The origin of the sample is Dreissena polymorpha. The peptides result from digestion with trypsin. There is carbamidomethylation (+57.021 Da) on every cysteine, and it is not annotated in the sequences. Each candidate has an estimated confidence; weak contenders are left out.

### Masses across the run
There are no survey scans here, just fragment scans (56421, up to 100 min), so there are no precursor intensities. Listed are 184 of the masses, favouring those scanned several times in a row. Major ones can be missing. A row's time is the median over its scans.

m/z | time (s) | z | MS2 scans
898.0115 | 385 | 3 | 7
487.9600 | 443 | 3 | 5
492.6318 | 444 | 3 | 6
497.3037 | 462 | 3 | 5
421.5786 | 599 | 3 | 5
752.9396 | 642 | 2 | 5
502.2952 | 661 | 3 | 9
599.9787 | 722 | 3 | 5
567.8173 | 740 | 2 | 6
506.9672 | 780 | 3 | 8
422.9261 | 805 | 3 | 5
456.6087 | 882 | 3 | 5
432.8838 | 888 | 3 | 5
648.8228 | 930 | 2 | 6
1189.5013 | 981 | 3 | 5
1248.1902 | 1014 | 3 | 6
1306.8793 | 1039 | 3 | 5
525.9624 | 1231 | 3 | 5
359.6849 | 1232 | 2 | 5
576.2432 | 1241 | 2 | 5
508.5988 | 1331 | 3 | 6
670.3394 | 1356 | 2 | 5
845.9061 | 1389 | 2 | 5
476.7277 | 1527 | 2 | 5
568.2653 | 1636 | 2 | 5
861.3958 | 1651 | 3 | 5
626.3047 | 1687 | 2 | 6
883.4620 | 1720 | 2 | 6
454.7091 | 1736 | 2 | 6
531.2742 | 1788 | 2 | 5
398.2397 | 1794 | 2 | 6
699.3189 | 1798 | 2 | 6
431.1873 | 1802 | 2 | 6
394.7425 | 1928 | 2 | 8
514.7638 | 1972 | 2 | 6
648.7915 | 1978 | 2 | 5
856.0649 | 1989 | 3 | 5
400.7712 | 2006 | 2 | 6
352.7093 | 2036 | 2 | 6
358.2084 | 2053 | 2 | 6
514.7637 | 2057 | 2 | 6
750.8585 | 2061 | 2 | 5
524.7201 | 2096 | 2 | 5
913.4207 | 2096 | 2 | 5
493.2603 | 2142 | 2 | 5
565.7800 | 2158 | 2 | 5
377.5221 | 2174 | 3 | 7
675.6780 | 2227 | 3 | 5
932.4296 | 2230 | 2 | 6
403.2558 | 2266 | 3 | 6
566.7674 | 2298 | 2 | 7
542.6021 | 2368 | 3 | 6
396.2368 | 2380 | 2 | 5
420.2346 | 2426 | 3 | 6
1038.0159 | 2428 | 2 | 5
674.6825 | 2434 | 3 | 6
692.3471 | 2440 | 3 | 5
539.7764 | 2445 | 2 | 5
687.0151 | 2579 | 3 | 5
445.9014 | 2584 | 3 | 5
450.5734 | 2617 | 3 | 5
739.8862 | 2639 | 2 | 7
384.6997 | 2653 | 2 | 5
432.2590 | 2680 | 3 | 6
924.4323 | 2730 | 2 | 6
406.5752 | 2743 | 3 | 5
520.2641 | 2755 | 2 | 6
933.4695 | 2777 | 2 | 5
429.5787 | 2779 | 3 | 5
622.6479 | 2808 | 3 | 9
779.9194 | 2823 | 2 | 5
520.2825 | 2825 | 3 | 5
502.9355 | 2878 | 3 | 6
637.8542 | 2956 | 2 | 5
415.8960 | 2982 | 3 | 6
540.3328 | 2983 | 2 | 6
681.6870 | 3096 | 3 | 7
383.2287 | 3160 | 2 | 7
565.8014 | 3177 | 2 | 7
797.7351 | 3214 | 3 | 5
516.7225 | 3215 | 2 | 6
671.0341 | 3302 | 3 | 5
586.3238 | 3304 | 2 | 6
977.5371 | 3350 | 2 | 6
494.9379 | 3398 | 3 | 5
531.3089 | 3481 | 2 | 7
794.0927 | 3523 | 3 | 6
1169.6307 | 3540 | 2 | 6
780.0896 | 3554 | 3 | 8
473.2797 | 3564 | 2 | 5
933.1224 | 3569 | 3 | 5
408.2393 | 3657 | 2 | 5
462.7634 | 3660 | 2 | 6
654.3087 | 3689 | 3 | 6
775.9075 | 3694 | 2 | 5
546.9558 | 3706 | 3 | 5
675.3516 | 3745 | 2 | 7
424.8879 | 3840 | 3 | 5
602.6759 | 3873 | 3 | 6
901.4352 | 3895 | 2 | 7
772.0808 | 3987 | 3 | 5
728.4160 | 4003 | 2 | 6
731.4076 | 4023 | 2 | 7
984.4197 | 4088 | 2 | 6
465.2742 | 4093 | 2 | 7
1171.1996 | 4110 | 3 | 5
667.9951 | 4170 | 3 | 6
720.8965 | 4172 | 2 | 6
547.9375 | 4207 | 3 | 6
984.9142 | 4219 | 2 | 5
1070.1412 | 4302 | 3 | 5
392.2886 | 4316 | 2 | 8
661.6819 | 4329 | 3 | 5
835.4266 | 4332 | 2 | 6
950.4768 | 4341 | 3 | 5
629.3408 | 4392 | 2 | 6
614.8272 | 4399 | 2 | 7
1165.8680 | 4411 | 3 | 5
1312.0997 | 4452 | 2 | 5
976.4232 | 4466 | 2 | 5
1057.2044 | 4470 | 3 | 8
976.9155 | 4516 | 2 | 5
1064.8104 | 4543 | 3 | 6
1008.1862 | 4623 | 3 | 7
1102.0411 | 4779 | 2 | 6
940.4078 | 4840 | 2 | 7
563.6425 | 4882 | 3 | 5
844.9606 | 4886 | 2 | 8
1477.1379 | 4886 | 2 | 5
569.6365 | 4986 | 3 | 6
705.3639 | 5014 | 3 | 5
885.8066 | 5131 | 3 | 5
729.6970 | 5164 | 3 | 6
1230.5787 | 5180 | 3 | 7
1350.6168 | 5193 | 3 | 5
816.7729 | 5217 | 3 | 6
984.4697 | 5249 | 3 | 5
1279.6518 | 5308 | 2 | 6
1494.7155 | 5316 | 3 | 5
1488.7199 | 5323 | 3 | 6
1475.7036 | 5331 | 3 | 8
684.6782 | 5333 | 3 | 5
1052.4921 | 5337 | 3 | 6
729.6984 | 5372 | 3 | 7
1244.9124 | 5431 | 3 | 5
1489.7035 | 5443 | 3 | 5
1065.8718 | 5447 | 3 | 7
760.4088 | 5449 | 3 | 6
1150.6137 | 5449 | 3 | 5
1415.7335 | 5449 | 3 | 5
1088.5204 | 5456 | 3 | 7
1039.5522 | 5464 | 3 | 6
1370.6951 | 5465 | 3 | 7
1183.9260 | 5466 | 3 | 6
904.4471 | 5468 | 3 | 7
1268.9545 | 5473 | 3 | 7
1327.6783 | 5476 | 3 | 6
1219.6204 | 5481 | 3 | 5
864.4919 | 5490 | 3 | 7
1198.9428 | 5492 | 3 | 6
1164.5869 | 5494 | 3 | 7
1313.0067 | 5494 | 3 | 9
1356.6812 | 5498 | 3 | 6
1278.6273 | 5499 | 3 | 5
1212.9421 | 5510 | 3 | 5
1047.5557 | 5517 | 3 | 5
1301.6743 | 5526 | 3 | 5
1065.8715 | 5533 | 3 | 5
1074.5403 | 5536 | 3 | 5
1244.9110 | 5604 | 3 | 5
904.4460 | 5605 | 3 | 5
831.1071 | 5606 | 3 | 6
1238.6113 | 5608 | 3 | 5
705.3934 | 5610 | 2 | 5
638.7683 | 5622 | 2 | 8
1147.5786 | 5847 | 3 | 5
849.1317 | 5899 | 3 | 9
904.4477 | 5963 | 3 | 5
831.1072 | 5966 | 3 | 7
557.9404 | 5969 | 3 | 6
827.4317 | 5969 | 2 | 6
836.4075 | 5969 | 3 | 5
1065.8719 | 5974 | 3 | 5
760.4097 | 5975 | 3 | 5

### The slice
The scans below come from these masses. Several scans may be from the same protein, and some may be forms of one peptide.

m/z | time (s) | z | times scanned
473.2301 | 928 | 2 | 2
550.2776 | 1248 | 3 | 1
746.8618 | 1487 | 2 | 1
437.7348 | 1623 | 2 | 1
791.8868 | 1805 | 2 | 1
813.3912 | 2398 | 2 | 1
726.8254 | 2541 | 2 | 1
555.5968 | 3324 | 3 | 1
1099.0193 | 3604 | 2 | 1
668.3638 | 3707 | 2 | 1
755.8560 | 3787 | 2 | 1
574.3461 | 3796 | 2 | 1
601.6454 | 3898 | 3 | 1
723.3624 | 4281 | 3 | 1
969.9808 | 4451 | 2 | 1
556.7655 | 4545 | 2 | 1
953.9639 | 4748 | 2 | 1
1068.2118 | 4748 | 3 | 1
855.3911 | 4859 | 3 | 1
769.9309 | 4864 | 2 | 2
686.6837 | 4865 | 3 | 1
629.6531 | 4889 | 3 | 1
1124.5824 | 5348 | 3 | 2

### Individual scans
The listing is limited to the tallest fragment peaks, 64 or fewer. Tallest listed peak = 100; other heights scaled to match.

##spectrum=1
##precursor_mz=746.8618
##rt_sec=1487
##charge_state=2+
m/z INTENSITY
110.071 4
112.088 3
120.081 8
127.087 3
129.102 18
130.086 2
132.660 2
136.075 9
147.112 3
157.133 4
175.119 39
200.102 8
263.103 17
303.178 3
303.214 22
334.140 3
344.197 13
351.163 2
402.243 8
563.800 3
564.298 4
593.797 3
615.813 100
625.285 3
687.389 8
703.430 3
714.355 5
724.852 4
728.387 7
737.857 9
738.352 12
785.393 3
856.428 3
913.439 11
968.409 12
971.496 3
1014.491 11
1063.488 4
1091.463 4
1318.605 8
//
What each peak is: 112.088 (imm(R-NH3)); 120.081 (imm(F)); 175.119 (y1); 200.102 (internal-AQ); 263.103 (b2); 303.178 (y2); 334.140 (b3); 402.243 (y3); 615.813 (y11²⁺); 687.389 (y5); 737.857 (parent-H2O²⁺); 738.352 (parent-NH3²⁺); 785.393 (y6-NH3); 856.428 (y7-NH3); 1014.491 (y9-NH3); 1318.605 (b12)
Ranking:
  FDAQTGADREVQR - 0.95
Source protein: 26S proteasome regulatory subunit 6B (DPMN_095798, A0A9D4R342)

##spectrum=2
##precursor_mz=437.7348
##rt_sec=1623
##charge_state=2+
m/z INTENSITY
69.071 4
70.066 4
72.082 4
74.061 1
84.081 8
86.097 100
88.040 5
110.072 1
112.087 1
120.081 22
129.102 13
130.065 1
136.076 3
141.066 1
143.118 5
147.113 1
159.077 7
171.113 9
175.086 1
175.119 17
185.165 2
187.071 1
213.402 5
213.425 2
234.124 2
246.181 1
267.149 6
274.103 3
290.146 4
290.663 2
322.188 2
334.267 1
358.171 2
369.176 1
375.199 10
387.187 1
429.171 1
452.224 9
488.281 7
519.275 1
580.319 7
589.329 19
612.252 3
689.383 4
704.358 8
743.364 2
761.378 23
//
What each peak is: 74.061 (imm(T)); 86.097 (imm(L/I)); 88.040 (imm(D)); 112.087 (imm(R-NH3)); 143.118 (a2); 171.113 (b2); 175.119 (y1); 274.103 (internal-GDT); 358.171 (y3-NH3); 369.176 (b4-H2O); 375.199 (y3); 387.187 (b4); 488.281 (y4); 589.329 (y5); 704.358 (y6); 743.364 (y7-H2O); 761.378 (y7)
Ranking:
  IGDTIAER - 0.99
Source protein: C3/C5 convertase (DPMN_149684, A0A9D4J5J2)

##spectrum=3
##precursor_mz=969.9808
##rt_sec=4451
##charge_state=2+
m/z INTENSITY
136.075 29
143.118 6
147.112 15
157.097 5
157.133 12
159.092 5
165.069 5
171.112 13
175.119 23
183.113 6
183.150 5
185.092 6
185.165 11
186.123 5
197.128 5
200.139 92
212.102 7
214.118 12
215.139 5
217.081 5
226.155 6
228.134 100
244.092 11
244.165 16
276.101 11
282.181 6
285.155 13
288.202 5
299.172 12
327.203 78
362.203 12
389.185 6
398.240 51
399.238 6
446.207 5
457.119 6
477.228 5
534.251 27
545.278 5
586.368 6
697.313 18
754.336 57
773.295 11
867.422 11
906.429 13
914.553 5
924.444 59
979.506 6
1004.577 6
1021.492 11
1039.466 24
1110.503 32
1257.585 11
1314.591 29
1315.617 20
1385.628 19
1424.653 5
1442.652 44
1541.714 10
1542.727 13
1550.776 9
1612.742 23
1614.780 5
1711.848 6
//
What each peak is: 136.075 (imm(Y)); 143.118 (internal-VA-CO); 147.112 (y1); 157.097 (internal-VG); 171.112 (internal-VA); 200.139 (a2); 228.134 (b2); 244.092 (internal-ADG); 285.155 (internal-VGAG); 299.172 (internal-AVGA); 327.203 (b3); 362.203 (y3); 398.240 (b4); 477.228 (y4); 534.251 (y5); 697.313 (y6); 754.336 (y7); 867.422 (y8); 906.429 (y9-H2O); 924.444 (y9); 1039.466 (y10); 1110.503 (y11); 1257.585 (y12); 1314.591 (y13); 1385.628 (y14); 1424.653 (y15-H2O); 1442.652 (y15); 1541.714 (y16); 1542.727 (y16 13C); 1612.742 (y17)
Ranking:
  NIVAVGAGFADGLGYGDNTK - 0.99
Source protein: Glycerol-3-phosphate dehydrogenase [NAD(+)] (DPMN_078479, A0A9D4BQ97)

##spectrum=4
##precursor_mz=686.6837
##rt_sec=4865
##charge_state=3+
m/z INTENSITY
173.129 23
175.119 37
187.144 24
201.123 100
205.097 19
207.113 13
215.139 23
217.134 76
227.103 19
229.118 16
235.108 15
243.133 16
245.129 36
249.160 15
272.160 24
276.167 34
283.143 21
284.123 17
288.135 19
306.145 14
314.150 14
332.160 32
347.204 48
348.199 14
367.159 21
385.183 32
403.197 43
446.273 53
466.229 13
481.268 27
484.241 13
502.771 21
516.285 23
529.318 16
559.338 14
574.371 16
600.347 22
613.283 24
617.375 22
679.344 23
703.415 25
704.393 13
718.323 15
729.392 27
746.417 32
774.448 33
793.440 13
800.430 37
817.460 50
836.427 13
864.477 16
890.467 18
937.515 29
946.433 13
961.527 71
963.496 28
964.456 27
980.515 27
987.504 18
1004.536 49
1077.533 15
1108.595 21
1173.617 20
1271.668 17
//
What each peak is: none
Ranking: no confident match

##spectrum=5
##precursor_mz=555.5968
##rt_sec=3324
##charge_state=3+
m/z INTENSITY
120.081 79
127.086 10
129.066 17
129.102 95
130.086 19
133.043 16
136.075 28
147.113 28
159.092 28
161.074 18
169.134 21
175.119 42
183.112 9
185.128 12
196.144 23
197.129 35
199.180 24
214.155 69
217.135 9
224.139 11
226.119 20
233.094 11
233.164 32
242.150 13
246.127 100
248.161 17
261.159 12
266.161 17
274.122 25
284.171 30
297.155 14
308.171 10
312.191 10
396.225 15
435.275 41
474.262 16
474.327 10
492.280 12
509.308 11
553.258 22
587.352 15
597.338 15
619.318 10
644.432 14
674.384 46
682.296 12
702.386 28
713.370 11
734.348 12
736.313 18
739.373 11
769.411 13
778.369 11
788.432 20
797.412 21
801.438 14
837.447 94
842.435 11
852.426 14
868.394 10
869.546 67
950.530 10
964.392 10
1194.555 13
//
What each peak is: 120.081 (imm(F)); 127.086 (b2-NH3²⁺); 133.043 (imm(C(cam))); 159.092 (imm(W)); 175.119 (y1); 553.258 (y4); 597.338 (b5); 682.296 (y5); 797.412 (b7); 868.394 (y6)
Ranking:
  RLPTEAEWEFACR - 0.90
Source protein: Sulfatase-modifying factor enzyme-like domain-containing protein (DPMN_121996, A0A9D4JQ40)

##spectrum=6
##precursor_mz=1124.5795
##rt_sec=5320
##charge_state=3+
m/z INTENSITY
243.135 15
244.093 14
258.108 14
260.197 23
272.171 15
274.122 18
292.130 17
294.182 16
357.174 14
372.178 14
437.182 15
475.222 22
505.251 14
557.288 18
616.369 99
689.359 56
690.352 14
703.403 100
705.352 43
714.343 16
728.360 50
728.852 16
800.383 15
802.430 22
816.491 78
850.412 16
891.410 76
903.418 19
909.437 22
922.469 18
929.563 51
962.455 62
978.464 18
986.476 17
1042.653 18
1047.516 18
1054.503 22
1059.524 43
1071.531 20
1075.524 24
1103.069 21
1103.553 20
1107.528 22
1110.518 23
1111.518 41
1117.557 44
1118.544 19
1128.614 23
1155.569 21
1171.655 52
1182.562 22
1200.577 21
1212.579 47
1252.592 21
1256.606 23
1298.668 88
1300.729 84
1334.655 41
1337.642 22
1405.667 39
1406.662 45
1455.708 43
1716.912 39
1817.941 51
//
What each peak is: 244.093 (internal-GAD); 260.197 (y2); 372.178 (internal-EEL); 616.369 (y6); 703.403 (y7); 728.360 (b13²⁺); 816.491 (y8); 929.563 (y9); 978.464 (b18-NH3²⁺); 1042.653 (y10); 1300.729 (y12); 1455.708 (b13); 1716.912 (y16); 1817.941 (y17)
Ranking:
  AEFPK[Carbamyl]HTIM[Oxidation]AGNVVTGEMVEELLLSGADIIK - 0.30
  none of these - 0.70
Source protein: GMP reductase (DPMN_171587, A0A9D4DZE6), if the peptide is right

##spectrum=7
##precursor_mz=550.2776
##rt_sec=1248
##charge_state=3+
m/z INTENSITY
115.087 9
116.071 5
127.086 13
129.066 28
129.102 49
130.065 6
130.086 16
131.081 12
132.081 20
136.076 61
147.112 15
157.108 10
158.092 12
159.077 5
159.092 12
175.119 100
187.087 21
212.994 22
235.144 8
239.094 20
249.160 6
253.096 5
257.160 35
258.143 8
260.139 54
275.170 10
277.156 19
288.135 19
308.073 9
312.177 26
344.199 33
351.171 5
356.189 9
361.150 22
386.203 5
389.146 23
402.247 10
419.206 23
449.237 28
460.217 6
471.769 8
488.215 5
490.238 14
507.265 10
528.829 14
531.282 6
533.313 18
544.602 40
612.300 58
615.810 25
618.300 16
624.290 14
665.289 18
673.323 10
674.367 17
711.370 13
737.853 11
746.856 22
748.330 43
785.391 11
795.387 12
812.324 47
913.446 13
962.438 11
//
Compared with scan 1, this peptide measures about 156.10 Da heavier. Recurring here: that scan's y1, y3 and y11²⁺. Shifted by that mass: scan 1's b2 to 419.206 (b3 here), b3 to 490.238 (b4 here).
What each peak is: 157.108 (y1-H2O); 158.092 (y1-NH3); 175.119 (y1); 344.199 (y5²⁺); 351.171 (b6-H2O²⁺); 402.247 (y3); 419.206 (b3); 490.238 (b4); 507.265 (y9-H2O²⁺); 531.282 (y4); 544.602 (parent-NH3³⁺); 615.810 (y11²⁺); 618.300 (b5); 624.290 (b11²⁺); 673.323 (y12²⁺); 737.853 (b13²⁺); 746.856 (y13²⁺); 785.391 (y6-NH3); 913.446 (y8-NH3); 962.438 (b9)
Ranking:
  RFDAQTGADREVQR - 0.99
Source protein: 26S proteasome regulatory subunit 6B (DPMN_095798, A0A9D4R342)

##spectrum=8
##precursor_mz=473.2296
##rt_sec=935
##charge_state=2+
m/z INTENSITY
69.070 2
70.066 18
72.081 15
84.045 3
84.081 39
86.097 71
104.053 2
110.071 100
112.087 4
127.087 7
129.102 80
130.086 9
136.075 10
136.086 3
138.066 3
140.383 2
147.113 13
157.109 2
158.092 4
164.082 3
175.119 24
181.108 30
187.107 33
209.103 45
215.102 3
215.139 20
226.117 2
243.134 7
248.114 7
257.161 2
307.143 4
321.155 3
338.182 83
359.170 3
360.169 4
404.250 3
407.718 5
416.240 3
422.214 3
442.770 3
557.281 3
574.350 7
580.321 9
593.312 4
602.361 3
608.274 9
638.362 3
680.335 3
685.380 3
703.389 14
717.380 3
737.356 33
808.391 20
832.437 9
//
What each peak is: 72.081 (imm(V)); 110.071 (imm(H)); 112.087 (imm(R-NH3)); 136.075 (imm(Y)); 157.109 (y1-H2O); 158.092 (y1-NH3); 175.119 (y1); 181.108 (a2); 209.103 (b2); 248.114 (b3-H2O); 321.155 (y2-NH3); 338.182 (y2); 422.214 (b5); 608.274 (b7); 680.335 (y6); 737.356 (y7); 808.391 (y8)
Ranking:
  HAGGVADYR - 0.99
Source protein: GMP reductase (DPMN_171587, A0A9D4DZE6)

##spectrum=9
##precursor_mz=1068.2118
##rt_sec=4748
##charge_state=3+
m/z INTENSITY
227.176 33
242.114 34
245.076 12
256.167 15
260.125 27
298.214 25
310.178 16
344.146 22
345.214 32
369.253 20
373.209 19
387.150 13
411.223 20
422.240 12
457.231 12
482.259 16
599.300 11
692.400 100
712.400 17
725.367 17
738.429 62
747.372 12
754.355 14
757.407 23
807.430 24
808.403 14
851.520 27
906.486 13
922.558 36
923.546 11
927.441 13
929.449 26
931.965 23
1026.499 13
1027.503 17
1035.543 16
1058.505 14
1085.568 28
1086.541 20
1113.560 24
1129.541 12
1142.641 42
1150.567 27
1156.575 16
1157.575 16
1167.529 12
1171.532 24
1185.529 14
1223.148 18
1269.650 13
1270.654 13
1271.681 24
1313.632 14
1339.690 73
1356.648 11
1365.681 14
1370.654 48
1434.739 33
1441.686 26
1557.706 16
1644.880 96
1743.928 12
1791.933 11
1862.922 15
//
What each peak is: 227.176 (b2); 256.167 (internal-LAA); 298.214 (b3); 310.178 (y2); 344.146 (internal-LDD); 369.253 (b4); 387.150 (internal-PSSD); 411.223 (y3); 422.240 (internal-PPNL); 457.231 (internal-LDDL); 482.259 (y4); 692.400 (y6); 712.400 (b7); 807.430 (y7); 906.486 (y8); 931.965 (y17²⁺); 1035.543 (y9); 1150.567 (y10); 1313.632 (y11); 1370.654 (y12); 1441.686 (y13); 1743.928 (b17-NH3); 1862.922 (y17)
Ranking:
  ILAALDDLKPSSDPPNLAGYDEVDPLATYK with an M+1 precursor - 0.99
Source protein: Uncharacterized protein (DPMN_014660, A0A9D4NA31)

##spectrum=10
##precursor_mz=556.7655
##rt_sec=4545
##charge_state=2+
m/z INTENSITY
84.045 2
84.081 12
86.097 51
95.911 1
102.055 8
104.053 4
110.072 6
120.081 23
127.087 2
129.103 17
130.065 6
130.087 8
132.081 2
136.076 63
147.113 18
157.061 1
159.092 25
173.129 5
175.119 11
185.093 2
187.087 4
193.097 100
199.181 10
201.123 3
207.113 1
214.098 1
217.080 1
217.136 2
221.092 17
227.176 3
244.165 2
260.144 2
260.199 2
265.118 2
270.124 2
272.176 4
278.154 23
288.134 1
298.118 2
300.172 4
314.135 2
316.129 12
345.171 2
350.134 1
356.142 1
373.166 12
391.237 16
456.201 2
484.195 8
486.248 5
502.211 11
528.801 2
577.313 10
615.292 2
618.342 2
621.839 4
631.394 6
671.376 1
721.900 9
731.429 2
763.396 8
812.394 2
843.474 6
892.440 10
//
What each peak is: 84.045 (imm(E-H2O)); 84.081 (imm(K-NH3)); 86.097 (imm(L/I)); 102.055 (imm(E)); 104.053 (imm(M)); 129.103 (y1-H2O); 130.087 (y1-NH3); 136.076 (imm(Y)); 147.113 (y1); 159.092 (imm(W)); 193.097 (a2); 221.092 (b2); 260.144 (y2-H2O); 272.176 (internal-WI-CO); 278.154 (y2); 288.134 (internal-EW-CO); 298.118 (internal-EW-H2O); 300.172 (internal-WI); 316.129 (internal-EW); 345.171 (internal-WW-CO); 350.134 (b3); 373.166 (internal-WW); 391.237 (y3); 484.195 (internal-EWW-H2O); 486.248 (internal-WWI); 502.211 (internal-EWW); 577.313 (y4); 615.292 (internal-EWWI); 763.396 (y5); 892.440 (y6)
Ranking:
  GYEWWIMK - 0.99
Source protein: galactosylceramidase (DPMN_165280, A0A9D4IUG5)

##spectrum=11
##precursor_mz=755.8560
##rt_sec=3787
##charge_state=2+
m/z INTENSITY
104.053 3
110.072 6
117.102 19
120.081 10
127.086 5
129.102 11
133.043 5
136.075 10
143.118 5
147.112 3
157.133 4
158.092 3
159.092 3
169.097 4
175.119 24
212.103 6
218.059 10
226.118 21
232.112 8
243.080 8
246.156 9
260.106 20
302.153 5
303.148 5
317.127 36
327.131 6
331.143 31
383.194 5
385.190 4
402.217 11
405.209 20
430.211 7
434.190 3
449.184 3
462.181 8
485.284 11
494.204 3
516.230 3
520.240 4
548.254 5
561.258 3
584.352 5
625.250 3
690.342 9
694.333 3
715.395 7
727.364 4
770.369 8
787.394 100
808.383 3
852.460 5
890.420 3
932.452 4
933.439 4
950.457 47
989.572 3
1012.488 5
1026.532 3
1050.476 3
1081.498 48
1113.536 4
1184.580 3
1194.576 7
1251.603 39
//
What each peak is: 104.053 (imm(M)); 133.043 (imm(C(cam))); 136.075 (imm(Y)); 158.092 (y1-NH3); 175.119 (y1); 218.059 (internal-CG); 232.112 (a2); 260.106 (b2); 302.153 (internal-GLM); 317.127 (b3); 331.143 (internal-CGL); 383.194 (internal-PGLD); 402.217 (a4); 405.209 (y3); 430.211 (b4); 449.184 (internal-MYPG); 462.181 (internal-CGLM); 520.240 (y4); 561.258 (b5); 690.342 (y6); 770.369 (y7-NH3); 787.394 (y7); 932.452 (y8-H2O); 933.439 (y8-NH3); 950.457 (y8); 1081.498 (y9); 1194.576 (y10); 1251.603 (y11)
Ranking:
  VCGLMYPGLDTER - 0.99
Source protein: C3/C5 convertase (DPMN_149684, A0A9D4J5J2)

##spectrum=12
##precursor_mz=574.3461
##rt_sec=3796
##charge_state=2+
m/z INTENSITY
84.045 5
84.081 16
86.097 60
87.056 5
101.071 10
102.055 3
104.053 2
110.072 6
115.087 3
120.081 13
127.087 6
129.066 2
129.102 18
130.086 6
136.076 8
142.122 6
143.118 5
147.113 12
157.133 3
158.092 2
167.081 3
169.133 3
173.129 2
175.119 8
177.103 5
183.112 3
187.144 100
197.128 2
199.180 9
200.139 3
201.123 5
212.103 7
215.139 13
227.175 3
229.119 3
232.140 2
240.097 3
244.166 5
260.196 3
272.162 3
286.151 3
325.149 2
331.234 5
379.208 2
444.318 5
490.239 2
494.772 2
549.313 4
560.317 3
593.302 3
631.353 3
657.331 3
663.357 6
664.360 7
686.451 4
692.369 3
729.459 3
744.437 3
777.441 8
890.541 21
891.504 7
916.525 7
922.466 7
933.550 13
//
What each peak is: 84.081 (imm(K-NH3)); 86.097 (imm(L/I)); 87.056 (imm(N)); 120.081 (imm(F)); 129.102 (y1-H2O); 130.086 (y1-NH3); 147.113 (y1); 187.144 (a2); 197.128 (b2-H2O); 215.139 (b2); 244.166 (a3); 260.196 (y2); 272.162 (b3); 286.151 (internal-NK[Carbamyl]); 331.234 (y3); 444.318 (y4); 490.239 (internal-GFNK[Carbamyl]); 729.459 (y6); 916.525 (y8-NH3); 933.550 (y8)
Ranking:
  TIGFNK[Carbamyl]IALK - 0.90
Source protein: galactosylceramidase (DPMN_165280, A0A9D4IUG5)

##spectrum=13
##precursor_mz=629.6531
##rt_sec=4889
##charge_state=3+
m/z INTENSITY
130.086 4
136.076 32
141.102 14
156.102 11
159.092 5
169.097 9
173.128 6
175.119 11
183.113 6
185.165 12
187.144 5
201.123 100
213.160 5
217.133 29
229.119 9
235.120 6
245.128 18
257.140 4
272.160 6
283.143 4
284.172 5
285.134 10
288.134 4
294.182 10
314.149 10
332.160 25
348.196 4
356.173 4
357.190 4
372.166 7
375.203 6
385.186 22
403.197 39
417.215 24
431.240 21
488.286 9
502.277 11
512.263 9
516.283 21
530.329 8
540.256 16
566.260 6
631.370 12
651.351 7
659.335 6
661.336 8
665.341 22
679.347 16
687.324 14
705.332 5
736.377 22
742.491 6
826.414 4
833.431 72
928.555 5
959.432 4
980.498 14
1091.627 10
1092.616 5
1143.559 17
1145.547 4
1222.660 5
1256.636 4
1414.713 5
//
What each peak is: 130.086 (y1-NH3); 136.076 (imm(Y)); 141.102 (internal-PA-CO); 169.097 (internal-PA); 201.123 (a2); 217.133 (internal-PF-CO); 229.119 (b2); 245.128 (internal-PF); 257.140 (internal-HF-CO); 272.160 (internal-SAI); 285.134 (internal-HF); 294.182 (y2); 314.149 (internal-PFS-H2O); 332.160 (internal-PFS); 356.173 (internal-AHF); 372.166 (internal-YAH); 403.197 (internal-PFSA); 417.215 (y7²⁺); 431.240 (y3); 502.277 (y4); 516.283 (internal-PFSAI); 540.256 (internal-PAYAH); 665.341 (y5); 679.347 (internal-PFSAIY); 687.324 (internal-PAYAHF); 736.377 (y6); 833.431 (y7); 980.498 (y8); 1143.559 (y9); 1256.636 (y10); 1414.713 (y12)
Ranking:
  DIPFSAIYFPAYAHFK - 0.99
Source protein: EF-hand domain-containing protein (DPMN_031890, A0A9D4RIF1)

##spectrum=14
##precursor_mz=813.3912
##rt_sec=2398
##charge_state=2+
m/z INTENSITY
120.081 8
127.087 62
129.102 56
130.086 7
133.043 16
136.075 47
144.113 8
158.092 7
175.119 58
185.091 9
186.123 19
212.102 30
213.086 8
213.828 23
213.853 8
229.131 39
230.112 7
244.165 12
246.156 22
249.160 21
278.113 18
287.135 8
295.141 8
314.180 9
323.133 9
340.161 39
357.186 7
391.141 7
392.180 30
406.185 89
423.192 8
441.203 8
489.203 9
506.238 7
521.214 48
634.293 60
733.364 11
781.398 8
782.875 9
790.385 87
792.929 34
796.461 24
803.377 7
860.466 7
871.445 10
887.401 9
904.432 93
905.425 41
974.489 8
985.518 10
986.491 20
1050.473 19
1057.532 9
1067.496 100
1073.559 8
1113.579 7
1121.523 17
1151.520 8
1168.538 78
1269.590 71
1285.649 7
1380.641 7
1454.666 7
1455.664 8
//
What each peak is: 133.043 (imm(C(cam))); 136.075 (imm(Y)); 144.113 (a1); 158.092 (y1-NH3); 175.119 (y1); 212.102 (b2-NH3); 229.131 (b2); 230.112 (internal-QT); 246.156 (y2); 278.113 (internal-YN); 287.135 (internal-GQT); 340.161 (b3-NH3); 357.186 (b3); 406.185 (y3); 441.203 (b4-NH3); 521.214 (y4); 634.293 (y5); 733.364 (y6); 790.385 (y7); 887.401 (y8-NH3); 904.432 (y8); 1050.473 (y9-NH3); 1067.496 (y9); 1151.520 (y10-NH3); 1168.538 (y10); 1269.590 (y11); 1380.641 (b12); 1454.666 (y13); 1455.664 (y13 13C)
Ranking:
  [Carbamyl]-KGQTTYNGVIDCAR - 0.50
  K[Carbamyl]GQTTYNGVIDCAR - 0.35
Source protein: EF-hand domain-containing protein (DPMN_031890, A0A9D4RIF1)

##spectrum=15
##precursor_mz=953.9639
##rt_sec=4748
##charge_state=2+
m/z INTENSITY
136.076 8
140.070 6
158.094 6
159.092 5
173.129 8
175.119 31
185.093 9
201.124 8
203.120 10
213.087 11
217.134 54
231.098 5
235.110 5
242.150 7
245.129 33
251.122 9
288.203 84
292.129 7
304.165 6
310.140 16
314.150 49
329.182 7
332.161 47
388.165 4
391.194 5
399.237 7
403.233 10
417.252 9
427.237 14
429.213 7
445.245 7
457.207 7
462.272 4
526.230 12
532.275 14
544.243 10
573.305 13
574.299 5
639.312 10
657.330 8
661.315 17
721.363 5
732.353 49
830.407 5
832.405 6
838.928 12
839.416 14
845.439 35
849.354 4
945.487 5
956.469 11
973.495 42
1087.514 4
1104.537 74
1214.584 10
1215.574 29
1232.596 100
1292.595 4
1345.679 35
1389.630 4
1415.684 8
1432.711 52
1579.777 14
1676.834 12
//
What each peak is: 158.094 (y1-NH3); 173.129 (internal-SI-CO); 175.119 (y1); 201.124 (internal-SI); 213.087 (b2-H2O); 217.134 (internal-PF-CO); 231.098 (b2); 235.110 (internal-FS); 242.150 (internal-IQ); 245.129 (internal-PF); 288.203 (y2); 310.140 (b3-H2O); 314.150 (internal-PFS-H2O); 329.182 (internal-SIQ); 332.161 (internal-PFS); 388.165 (internal-QMQ); 403.233 (y3); 445.245 (internal-PFSI); 457.207 (b4-H2O); 532.275 (y4); 544.243 (b5-H2O); 573.305 (internal-PFSIQ); 657.330 (b6-H2O); 661.315 (y5); 732.353 (y6); 830.407 (y14-NH3²⁺); 838.928 (y14²⁺); 845.439 (y7); 956.469 (y8-NH3); 973.495 (y8); 1087.514 (y9-NH3); 1104.537 (y9); 1214.584 (y10-H2O); 1215.574 (y10-NH3); 1232.596 (y10); 1345.679 (y11); 1415.684 (y12-NH3); 1432.711 (y12); 1579.777 (y13); 1676.834 (y14)
Ranking:
  ETPFSIQMQIAEEDLR - 0.99
Source protein: EF-hand domain-containing protein (DPMN_031890, A0A9D4RIF1)

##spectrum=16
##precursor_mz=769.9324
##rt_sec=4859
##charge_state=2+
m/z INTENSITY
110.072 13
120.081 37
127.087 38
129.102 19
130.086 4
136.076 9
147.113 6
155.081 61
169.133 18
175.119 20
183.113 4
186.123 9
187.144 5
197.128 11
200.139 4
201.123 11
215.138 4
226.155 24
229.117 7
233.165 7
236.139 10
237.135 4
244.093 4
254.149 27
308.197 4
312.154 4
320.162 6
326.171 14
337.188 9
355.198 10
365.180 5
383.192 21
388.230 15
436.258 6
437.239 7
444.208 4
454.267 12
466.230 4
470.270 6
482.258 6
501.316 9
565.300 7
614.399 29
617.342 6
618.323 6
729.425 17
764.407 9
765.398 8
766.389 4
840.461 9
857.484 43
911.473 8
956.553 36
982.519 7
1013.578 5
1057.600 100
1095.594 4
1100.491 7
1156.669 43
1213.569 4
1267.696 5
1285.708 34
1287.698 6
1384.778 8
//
What each peak is: 127.087 (a2); 155.081 (b2); 169.133 (internal-PV-CO); 175.119 (y1); 183.113 (internal-VT-H2O); 197.128 (internal-PV); 201.123 (internal-VT); 226.155 (a3); 229.117 (internal-VE); 236.139 (b3-H2O); 244.093 (internal-QD); 254.149 (b3); 326.171 (internal-PVE); 355.198 (a4); 365.180 (b4-H2O); 383.192 (b4); 388.230 (y4); 444.208 (internal-TVQD); 454.267 (a5); 470.270 (y9-NH3²⁺); 482.258 (b5); 501.316 (y5); 565.300 (b6-H2O); 614.399 (y6); 729.425 (y7); 840.461 (y8-NH3); 857.484 (y8); 956.553 (y9); 1057.600 (y10); 1156.669 (y11); 1267.696 (y12-H2O); 1285.708 (y12); 1384.778 (y13)
Ranking:
  GPVEVTVQDILGGVR - 0.99
Source protein: GMP reductase (DPMN_171587, A0A9D4DZE6)

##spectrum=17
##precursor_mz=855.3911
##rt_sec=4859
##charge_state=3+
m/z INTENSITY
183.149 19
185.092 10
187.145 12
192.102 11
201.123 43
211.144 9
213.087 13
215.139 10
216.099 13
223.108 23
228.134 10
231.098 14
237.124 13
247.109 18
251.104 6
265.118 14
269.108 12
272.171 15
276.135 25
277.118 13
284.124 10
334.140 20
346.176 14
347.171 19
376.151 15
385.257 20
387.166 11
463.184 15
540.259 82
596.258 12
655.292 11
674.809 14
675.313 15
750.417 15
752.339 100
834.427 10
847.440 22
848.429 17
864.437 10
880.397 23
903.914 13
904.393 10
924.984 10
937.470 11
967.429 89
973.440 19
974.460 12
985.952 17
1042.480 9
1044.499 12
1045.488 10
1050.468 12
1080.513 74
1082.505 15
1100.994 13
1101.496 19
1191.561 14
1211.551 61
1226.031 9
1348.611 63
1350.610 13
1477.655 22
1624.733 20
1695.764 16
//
What each peak is: 185.092 (internal-PD-CO); 201.123 (b2); 213.087 (internal-PD); 216.099 (internal-SQ); 223.108 (internal-SY-CO); 231.098 (internal-TE); 237.124 (internal-YT-CO); 247.109 (internal-YT-H2O); 251.104 (internal-SY); 265.118 (internal-YT); 269.108 (internal-HM); 276.135 (internal-FQ); 277.118 (internal-EF); 284.124 (internal-PDA); 346.176 (b3-H2O); 347.171 (internal-FQA); 540.259 (y4); 655.292 (y5); 674.809 (y11²⁺); 675.313 (y11²⁺ 13C); 752.339 (y6); 880.397 (y7); 967.429 (y8); 985.952 (y16²⁺); 1050.468 (y17²⁺); 1080.513 (y9); 1100.994 (y18²⁺); 1101.496 (y18²⁺ 13C); 1211.551 (y10); 1226.031 (y20²⁺); 1348.611 (y11); 1477.655 (y12); 1624.733 (y13); 1695.764 (y14)
Ranking:
  ISYTEFQAFEHMLSQPDAMYR - 0.99
Source protein: EF-hand domain-containing protein (DPMN_031890, A0A9D4RIF1)

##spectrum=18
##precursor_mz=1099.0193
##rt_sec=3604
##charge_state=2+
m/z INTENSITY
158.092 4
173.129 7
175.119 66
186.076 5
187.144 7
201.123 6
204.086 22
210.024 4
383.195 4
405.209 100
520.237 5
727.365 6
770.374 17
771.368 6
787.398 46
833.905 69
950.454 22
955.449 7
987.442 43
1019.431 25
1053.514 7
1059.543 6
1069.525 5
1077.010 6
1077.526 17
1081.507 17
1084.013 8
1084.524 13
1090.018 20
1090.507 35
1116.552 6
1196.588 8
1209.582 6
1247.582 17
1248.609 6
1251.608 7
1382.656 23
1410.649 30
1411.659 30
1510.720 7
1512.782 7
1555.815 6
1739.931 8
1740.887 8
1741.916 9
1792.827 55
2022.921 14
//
Against scan 11, this peptide measures about 686.33 Da heavier. Recurring here: that scan's y1, y3, y4, y7, y8, y9 and y11. Shifted by that mass: scan 11's b4 to 1116.552 (b10 here), b5 to 1247.582 (b11 here).
What each peak is: 158.092 (y1-NH3); 173.129 (a2); 175.119 (y1); 201.123 (b2); 383.195 (internal-PGLD); 405.209 (y3); 520.237 (y4); 770.374 (y7-NH3); 787.398 (y7); 833.905 (y14²⁺); 950.454 (y8); 1081.507 (y9); 1090.018 (parent-H2O²⁺); 1090.507 (parent-NH3²⁺); 1116.552 (b10); 1247.582 (b11); 1251.608 (y11); 1382.656 (a12); 1410.649 (b12); 1411.659 (y12); 1510.720 (y13); 1792.827 (b16); 2022.921 (b18)
Ranking:
  SIQSDRVCGLMYPGLDTER - 0.99
Source protein: C3/C5 convertase (DPMN_149684, A0A9D4J5J2)

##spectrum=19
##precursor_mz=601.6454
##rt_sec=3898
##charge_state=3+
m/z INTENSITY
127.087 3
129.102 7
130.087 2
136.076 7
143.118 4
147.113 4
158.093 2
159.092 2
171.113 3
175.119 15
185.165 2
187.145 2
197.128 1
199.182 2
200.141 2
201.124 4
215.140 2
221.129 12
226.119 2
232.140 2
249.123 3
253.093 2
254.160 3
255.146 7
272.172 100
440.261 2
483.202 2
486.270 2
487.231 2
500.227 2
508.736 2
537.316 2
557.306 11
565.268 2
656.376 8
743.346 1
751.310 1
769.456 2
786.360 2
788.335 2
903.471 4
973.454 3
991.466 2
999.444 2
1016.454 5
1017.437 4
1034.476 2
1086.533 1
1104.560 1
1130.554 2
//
What each peak is: none
Ranking: no reliable match

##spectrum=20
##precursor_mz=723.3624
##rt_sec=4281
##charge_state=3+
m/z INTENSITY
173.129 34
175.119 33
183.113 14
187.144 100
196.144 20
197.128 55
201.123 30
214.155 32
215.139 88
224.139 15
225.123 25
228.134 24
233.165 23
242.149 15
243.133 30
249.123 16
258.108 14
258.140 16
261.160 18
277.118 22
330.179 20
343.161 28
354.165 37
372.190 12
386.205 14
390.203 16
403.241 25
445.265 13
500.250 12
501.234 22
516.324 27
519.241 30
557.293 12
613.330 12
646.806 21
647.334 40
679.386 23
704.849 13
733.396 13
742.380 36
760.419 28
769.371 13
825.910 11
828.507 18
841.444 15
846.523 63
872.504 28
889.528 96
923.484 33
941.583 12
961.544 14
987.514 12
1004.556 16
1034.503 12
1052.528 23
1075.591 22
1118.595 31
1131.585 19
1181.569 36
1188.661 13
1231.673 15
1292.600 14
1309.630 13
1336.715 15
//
What each peak is: 214.155 (a2); 224.139 (b2-H2O); 225.123 (b2-NH3); 242.149 (b2); 258.140 (y2-NH3); 354.165 (b3-NH3); 372.190 (internal-LEF-H2O); 386.205 (y3-H2O); 390.203 (internal-LEF); 500.250 (b4-H2O); 501.234 (b4-NH3); 519.241 (y4); 613.330 (b5-H2O); 646.806 (y10-NH3²⁺); 647.334 (y5); 704.849 (y11²⁺); 742.380 (b6-H2O); 760.419 (y6); 769.371 (y12²⁺); 825.910 (y13²⁺); 841.444 (b7-H2O); 923.484 (y7); 987.514 (b8); 1034.503 (y8-H2O); 1052.528 (y8); 1181.569 (y9); 1292.600 (y10-NH3); 1309.630 (y10)
Ranking:
  QLEFLEVQEEYIKDEQK - 0.99
Source protein: 26S proteasome regulatory subunit 6B (DPMN_095798, A0A9D4R342)

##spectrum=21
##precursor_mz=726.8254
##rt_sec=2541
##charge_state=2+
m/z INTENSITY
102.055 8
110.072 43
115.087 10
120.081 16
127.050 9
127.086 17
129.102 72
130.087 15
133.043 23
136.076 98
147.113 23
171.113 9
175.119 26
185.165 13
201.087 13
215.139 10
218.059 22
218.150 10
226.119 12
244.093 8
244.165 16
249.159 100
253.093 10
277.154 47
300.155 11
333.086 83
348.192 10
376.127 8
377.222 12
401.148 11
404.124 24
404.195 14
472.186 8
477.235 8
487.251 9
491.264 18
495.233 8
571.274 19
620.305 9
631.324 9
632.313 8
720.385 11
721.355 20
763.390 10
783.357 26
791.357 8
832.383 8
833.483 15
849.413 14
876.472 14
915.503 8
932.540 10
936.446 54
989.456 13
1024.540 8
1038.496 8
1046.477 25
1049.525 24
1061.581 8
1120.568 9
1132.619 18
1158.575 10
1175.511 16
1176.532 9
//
What each peak is: 102.055 (imm(E)); 129.102 (y1-H2O); 130.087 (y1-NH3); 133.043 (a1); 147.113 (y1); 218.059 (b2); 218.150 (y2); 244.093 (internal-GDA); 300.155 (internal-DAL); 333.086 (b3); 376.127 (a4); 404.124 (b4); 491.264 (y4); 620.305 (y5); 721.355 (y6); 832.383 (y7-NH3); 849.413 (y7); 936.446 (y8); 1049.525 (y9); 1120.568 (y10)
Ranking:
  CGDALSQTECLAK - 0.99
Source protein: Major facilitator superfamily (MFS) profile domain-containing protein (DPMN_154477, A0A9D4FNJ1)

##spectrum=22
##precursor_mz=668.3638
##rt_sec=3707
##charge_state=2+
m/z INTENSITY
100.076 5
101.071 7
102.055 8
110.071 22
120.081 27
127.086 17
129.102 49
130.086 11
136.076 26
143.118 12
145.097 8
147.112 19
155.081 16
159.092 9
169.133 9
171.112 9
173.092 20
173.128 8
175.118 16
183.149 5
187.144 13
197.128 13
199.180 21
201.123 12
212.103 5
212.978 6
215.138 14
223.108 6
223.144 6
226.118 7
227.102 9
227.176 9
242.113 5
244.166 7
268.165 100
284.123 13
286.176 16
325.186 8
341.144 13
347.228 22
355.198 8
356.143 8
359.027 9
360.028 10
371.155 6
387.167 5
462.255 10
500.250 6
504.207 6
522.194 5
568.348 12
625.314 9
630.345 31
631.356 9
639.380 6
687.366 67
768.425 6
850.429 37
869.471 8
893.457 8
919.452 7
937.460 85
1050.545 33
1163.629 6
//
What each peak is: 129.102 (y1-H2O); 130.086 (y1-NH3); 136.076 (imm(Y)); 145.097 (a2); 147.112 (y1); 155.081 (b2-H2O); 173.092 (b2); 173.128 (internal-LS-CO); 187.144 (internal-TL-CO); 197.128 (internal-TL-H2O); 199.180 (internal-LL-CO); 201.123 (internal-LS); 215.138 (internal-TL); 226.118 (internal-GPA); 227.176 (internal-LL); 268.165 (b3-H2O); 284.123 (internal-PAD); 286.176 (b3); 341.144 (internal-GPAD); 347.228 (y3); 371.155 (internal-PADS); 462.255 (y4); 630.345 (y6); 687.366 (y7); 850.429 (y8); 919.452 (y9-H2O); 937.460 (y9); 1050.545 (y10); 1163.629 (y11)
Ranking:
  ATLLSYGPADSLK - 0.99
Source protein: a variant or close relative of galactosylceramidase (DPMN_165280, A0A9D4IUG5)

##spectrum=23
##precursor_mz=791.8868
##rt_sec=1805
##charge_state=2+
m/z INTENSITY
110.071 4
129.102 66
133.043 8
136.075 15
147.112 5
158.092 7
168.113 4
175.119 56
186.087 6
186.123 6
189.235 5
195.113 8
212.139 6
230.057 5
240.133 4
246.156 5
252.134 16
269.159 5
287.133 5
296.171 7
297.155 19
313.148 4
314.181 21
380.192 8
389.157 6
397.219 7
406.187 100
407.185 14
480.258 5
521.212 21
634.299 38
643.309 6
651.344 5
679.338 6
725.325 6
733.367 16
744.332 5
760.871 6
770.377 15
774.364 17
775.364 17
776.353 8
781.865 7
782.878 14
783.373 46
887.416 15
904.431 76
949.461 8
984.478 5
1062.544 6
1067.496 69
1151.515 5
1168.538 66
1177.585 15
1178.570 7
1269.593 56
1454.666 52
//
What each peak is: 133.043 (imm(C(cam))); 136.075 (imm(Y)); 158.092 (y1-NH3); 168.113 (b2-H2O); 175.119 (y1); 186.087 (internal-GQ); 186.123 (b2); 246.156 (y2); 287.133 (internal-GQT); 296.171 (b3-H2O); 297.155 (b3-NH3); 314.181 (b3); 389.157 (y3-NH3); 397.219 (b4-H2O); 406.187 (y3); 521.212 (y4); 634.299 (y5); 651.344 (a6); 679.338 (b6); 733.367 (y6); 775.364 (b7-H2O); 776.353 (b7-NH3); 782.878 (parent-H2O²⁺); 783.373 (parent-NH3²⁺); 904.431 (y8); 949.461 (b9); 1062.544 (b10); 1067.496 (y9); 1151.515 (y10-NH3); 1168.538 (y10); 1177.585 (b11); 1269.593 (y11); 1454.666 (y13)
Ranking:
  KGQTTYNGVIDCAR - 0.99
Source protein: EF-hand domain-containing protein (DPMN_031890, A0A9D4RIF1)

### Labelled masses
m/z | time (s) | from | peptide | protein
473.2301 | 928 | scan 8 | HAGGVADYR | GMP reductase (A0A9D4DZE6)
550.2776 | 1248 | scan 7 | RFDAQTGADREVQR | 26S proteasome regulatory subunit 6B (A0A9D4R342)
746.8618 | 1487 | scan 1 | FDAQTGADREVQR | 26S proteasome regulatory subunit 6B (A0A9D4R342)
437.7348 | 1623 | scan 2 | IGDTIAER | C3/C5 convertase (A0A9D4J5J2)
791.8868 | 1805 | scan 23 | KGQTTYNGVIDCAR | EF-hand domain-containing protein (A0A9D4RIF1)
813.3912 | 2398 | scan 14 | [Carbamyl]-KGQTTYNGVIDCAR (site uncertain) | EF-hand domain-containing protein (A0A9D4RIF1)
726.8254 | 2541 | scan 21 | CGDALSQTECLAK | Major facilitator superfamily (MFS) profile domain-containing protein (A0A9D4FNJ1)
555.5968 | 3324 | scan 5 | RLPTEAEWEFACR | Sulfatase-modifying factor enzyme-like domain-containing protein (A0A9D4JQ40)
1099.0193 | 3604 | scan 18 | SIQSDRVCGLMYPGLDTER | C3/C5 convertase (A0A9D4J5J2)
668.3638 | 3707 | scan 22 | ATLLSYGPADSLK | a variant or close relative of galactosylceramidase (A0A9D4IUG5)
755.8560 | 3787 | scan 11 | VCGLMYPGLDTER | C3/C5 convertase (A0A9D4J5J2)
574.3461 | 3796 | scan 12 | TIGFNK[Carbamyl]IALK | galactosylceramidase (A0A9D4IUG5)
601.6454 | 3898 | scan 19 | unlabelled | -
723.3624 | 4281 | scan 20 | QLEFLEVQEEYIKDEQK | 26S proteasome regulatory subunit 6B (A0A9D4R342)
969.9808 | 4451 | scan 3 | NIVAVGAGFADGLGYGDNTK | Glycerol-3-phosphate dehydrogenase [NAD(+)] (A0A9D4BQ97)
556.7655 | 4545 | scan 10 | GYEWWIMK | galactosylceramidase (A0A9D4IUG5)
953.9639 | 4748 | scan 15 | ETPFSIQMQIAEEDLR | EF-hand domain-containing protein (A0A9D4RIF1)
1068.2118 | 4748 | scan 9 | ILAALDDLKPSSDPPNLAGYDEVDPLATYK with an M+1 precursor | Uncharacterized protein (A0A9D4NA31)
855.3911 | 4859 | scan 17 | ISYTEFQAFEHMLSQPDAMYR | EF-hand domain-containing protein (A0A9D4RIF1)
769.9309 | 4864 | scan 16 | GPVEVTVQDILGGVR | GMP reductase (A0A9D4DZE6)
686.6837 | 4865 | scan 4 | unlabelled | -
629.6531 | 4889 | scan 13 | DIPFSAIYFPAYAHFK | EF-hand domain-containing protein (A0A9D4RIF1)
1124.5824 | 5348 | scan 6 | AEFPK[Carbamyl]HTIM[Oxidation]AGNVVTGEMVEELLLSGADIIK (only a guess) | GMP reductase (A0A9D4DZE6), if the peptide is right

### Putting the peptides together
- Scans 1, 7 and 20: 3 peptides of 26S proteasome regulatory subunit 6B (DPMN_095798, A0A9D4R342). These scans cover residues 49-65 and 273-286 of its 417 residues.
- Scans 2, 11 and 18: 3 peptides of C3/C5 convertase (DPMN_149684, A0A9D4J5J2). These scans cover residues 375-382 and 577-595 of its 741 residues.
- Scans 8 and 16: 2 peptides of GMP reductase (DPMN_171587, A0A9D4DZE6). These scans cover residues 278-286 and 299-313 of its 351 residues. Scan 6 may belong here too.
- Scans 10, 12 and 22: 3 peptides of galactosylceramidase (DPMN_165280, A0A9D4IUG5) or of its close relatives.
- Scans 13, 14, 15, 17 and 23: 4 peptides of EF-hand domain-containing protein (DPMN_031890, A0A9D4RIF1). These scans cover residues 98-118, 332-347, 528-543 and 589-602 of its 705 residues.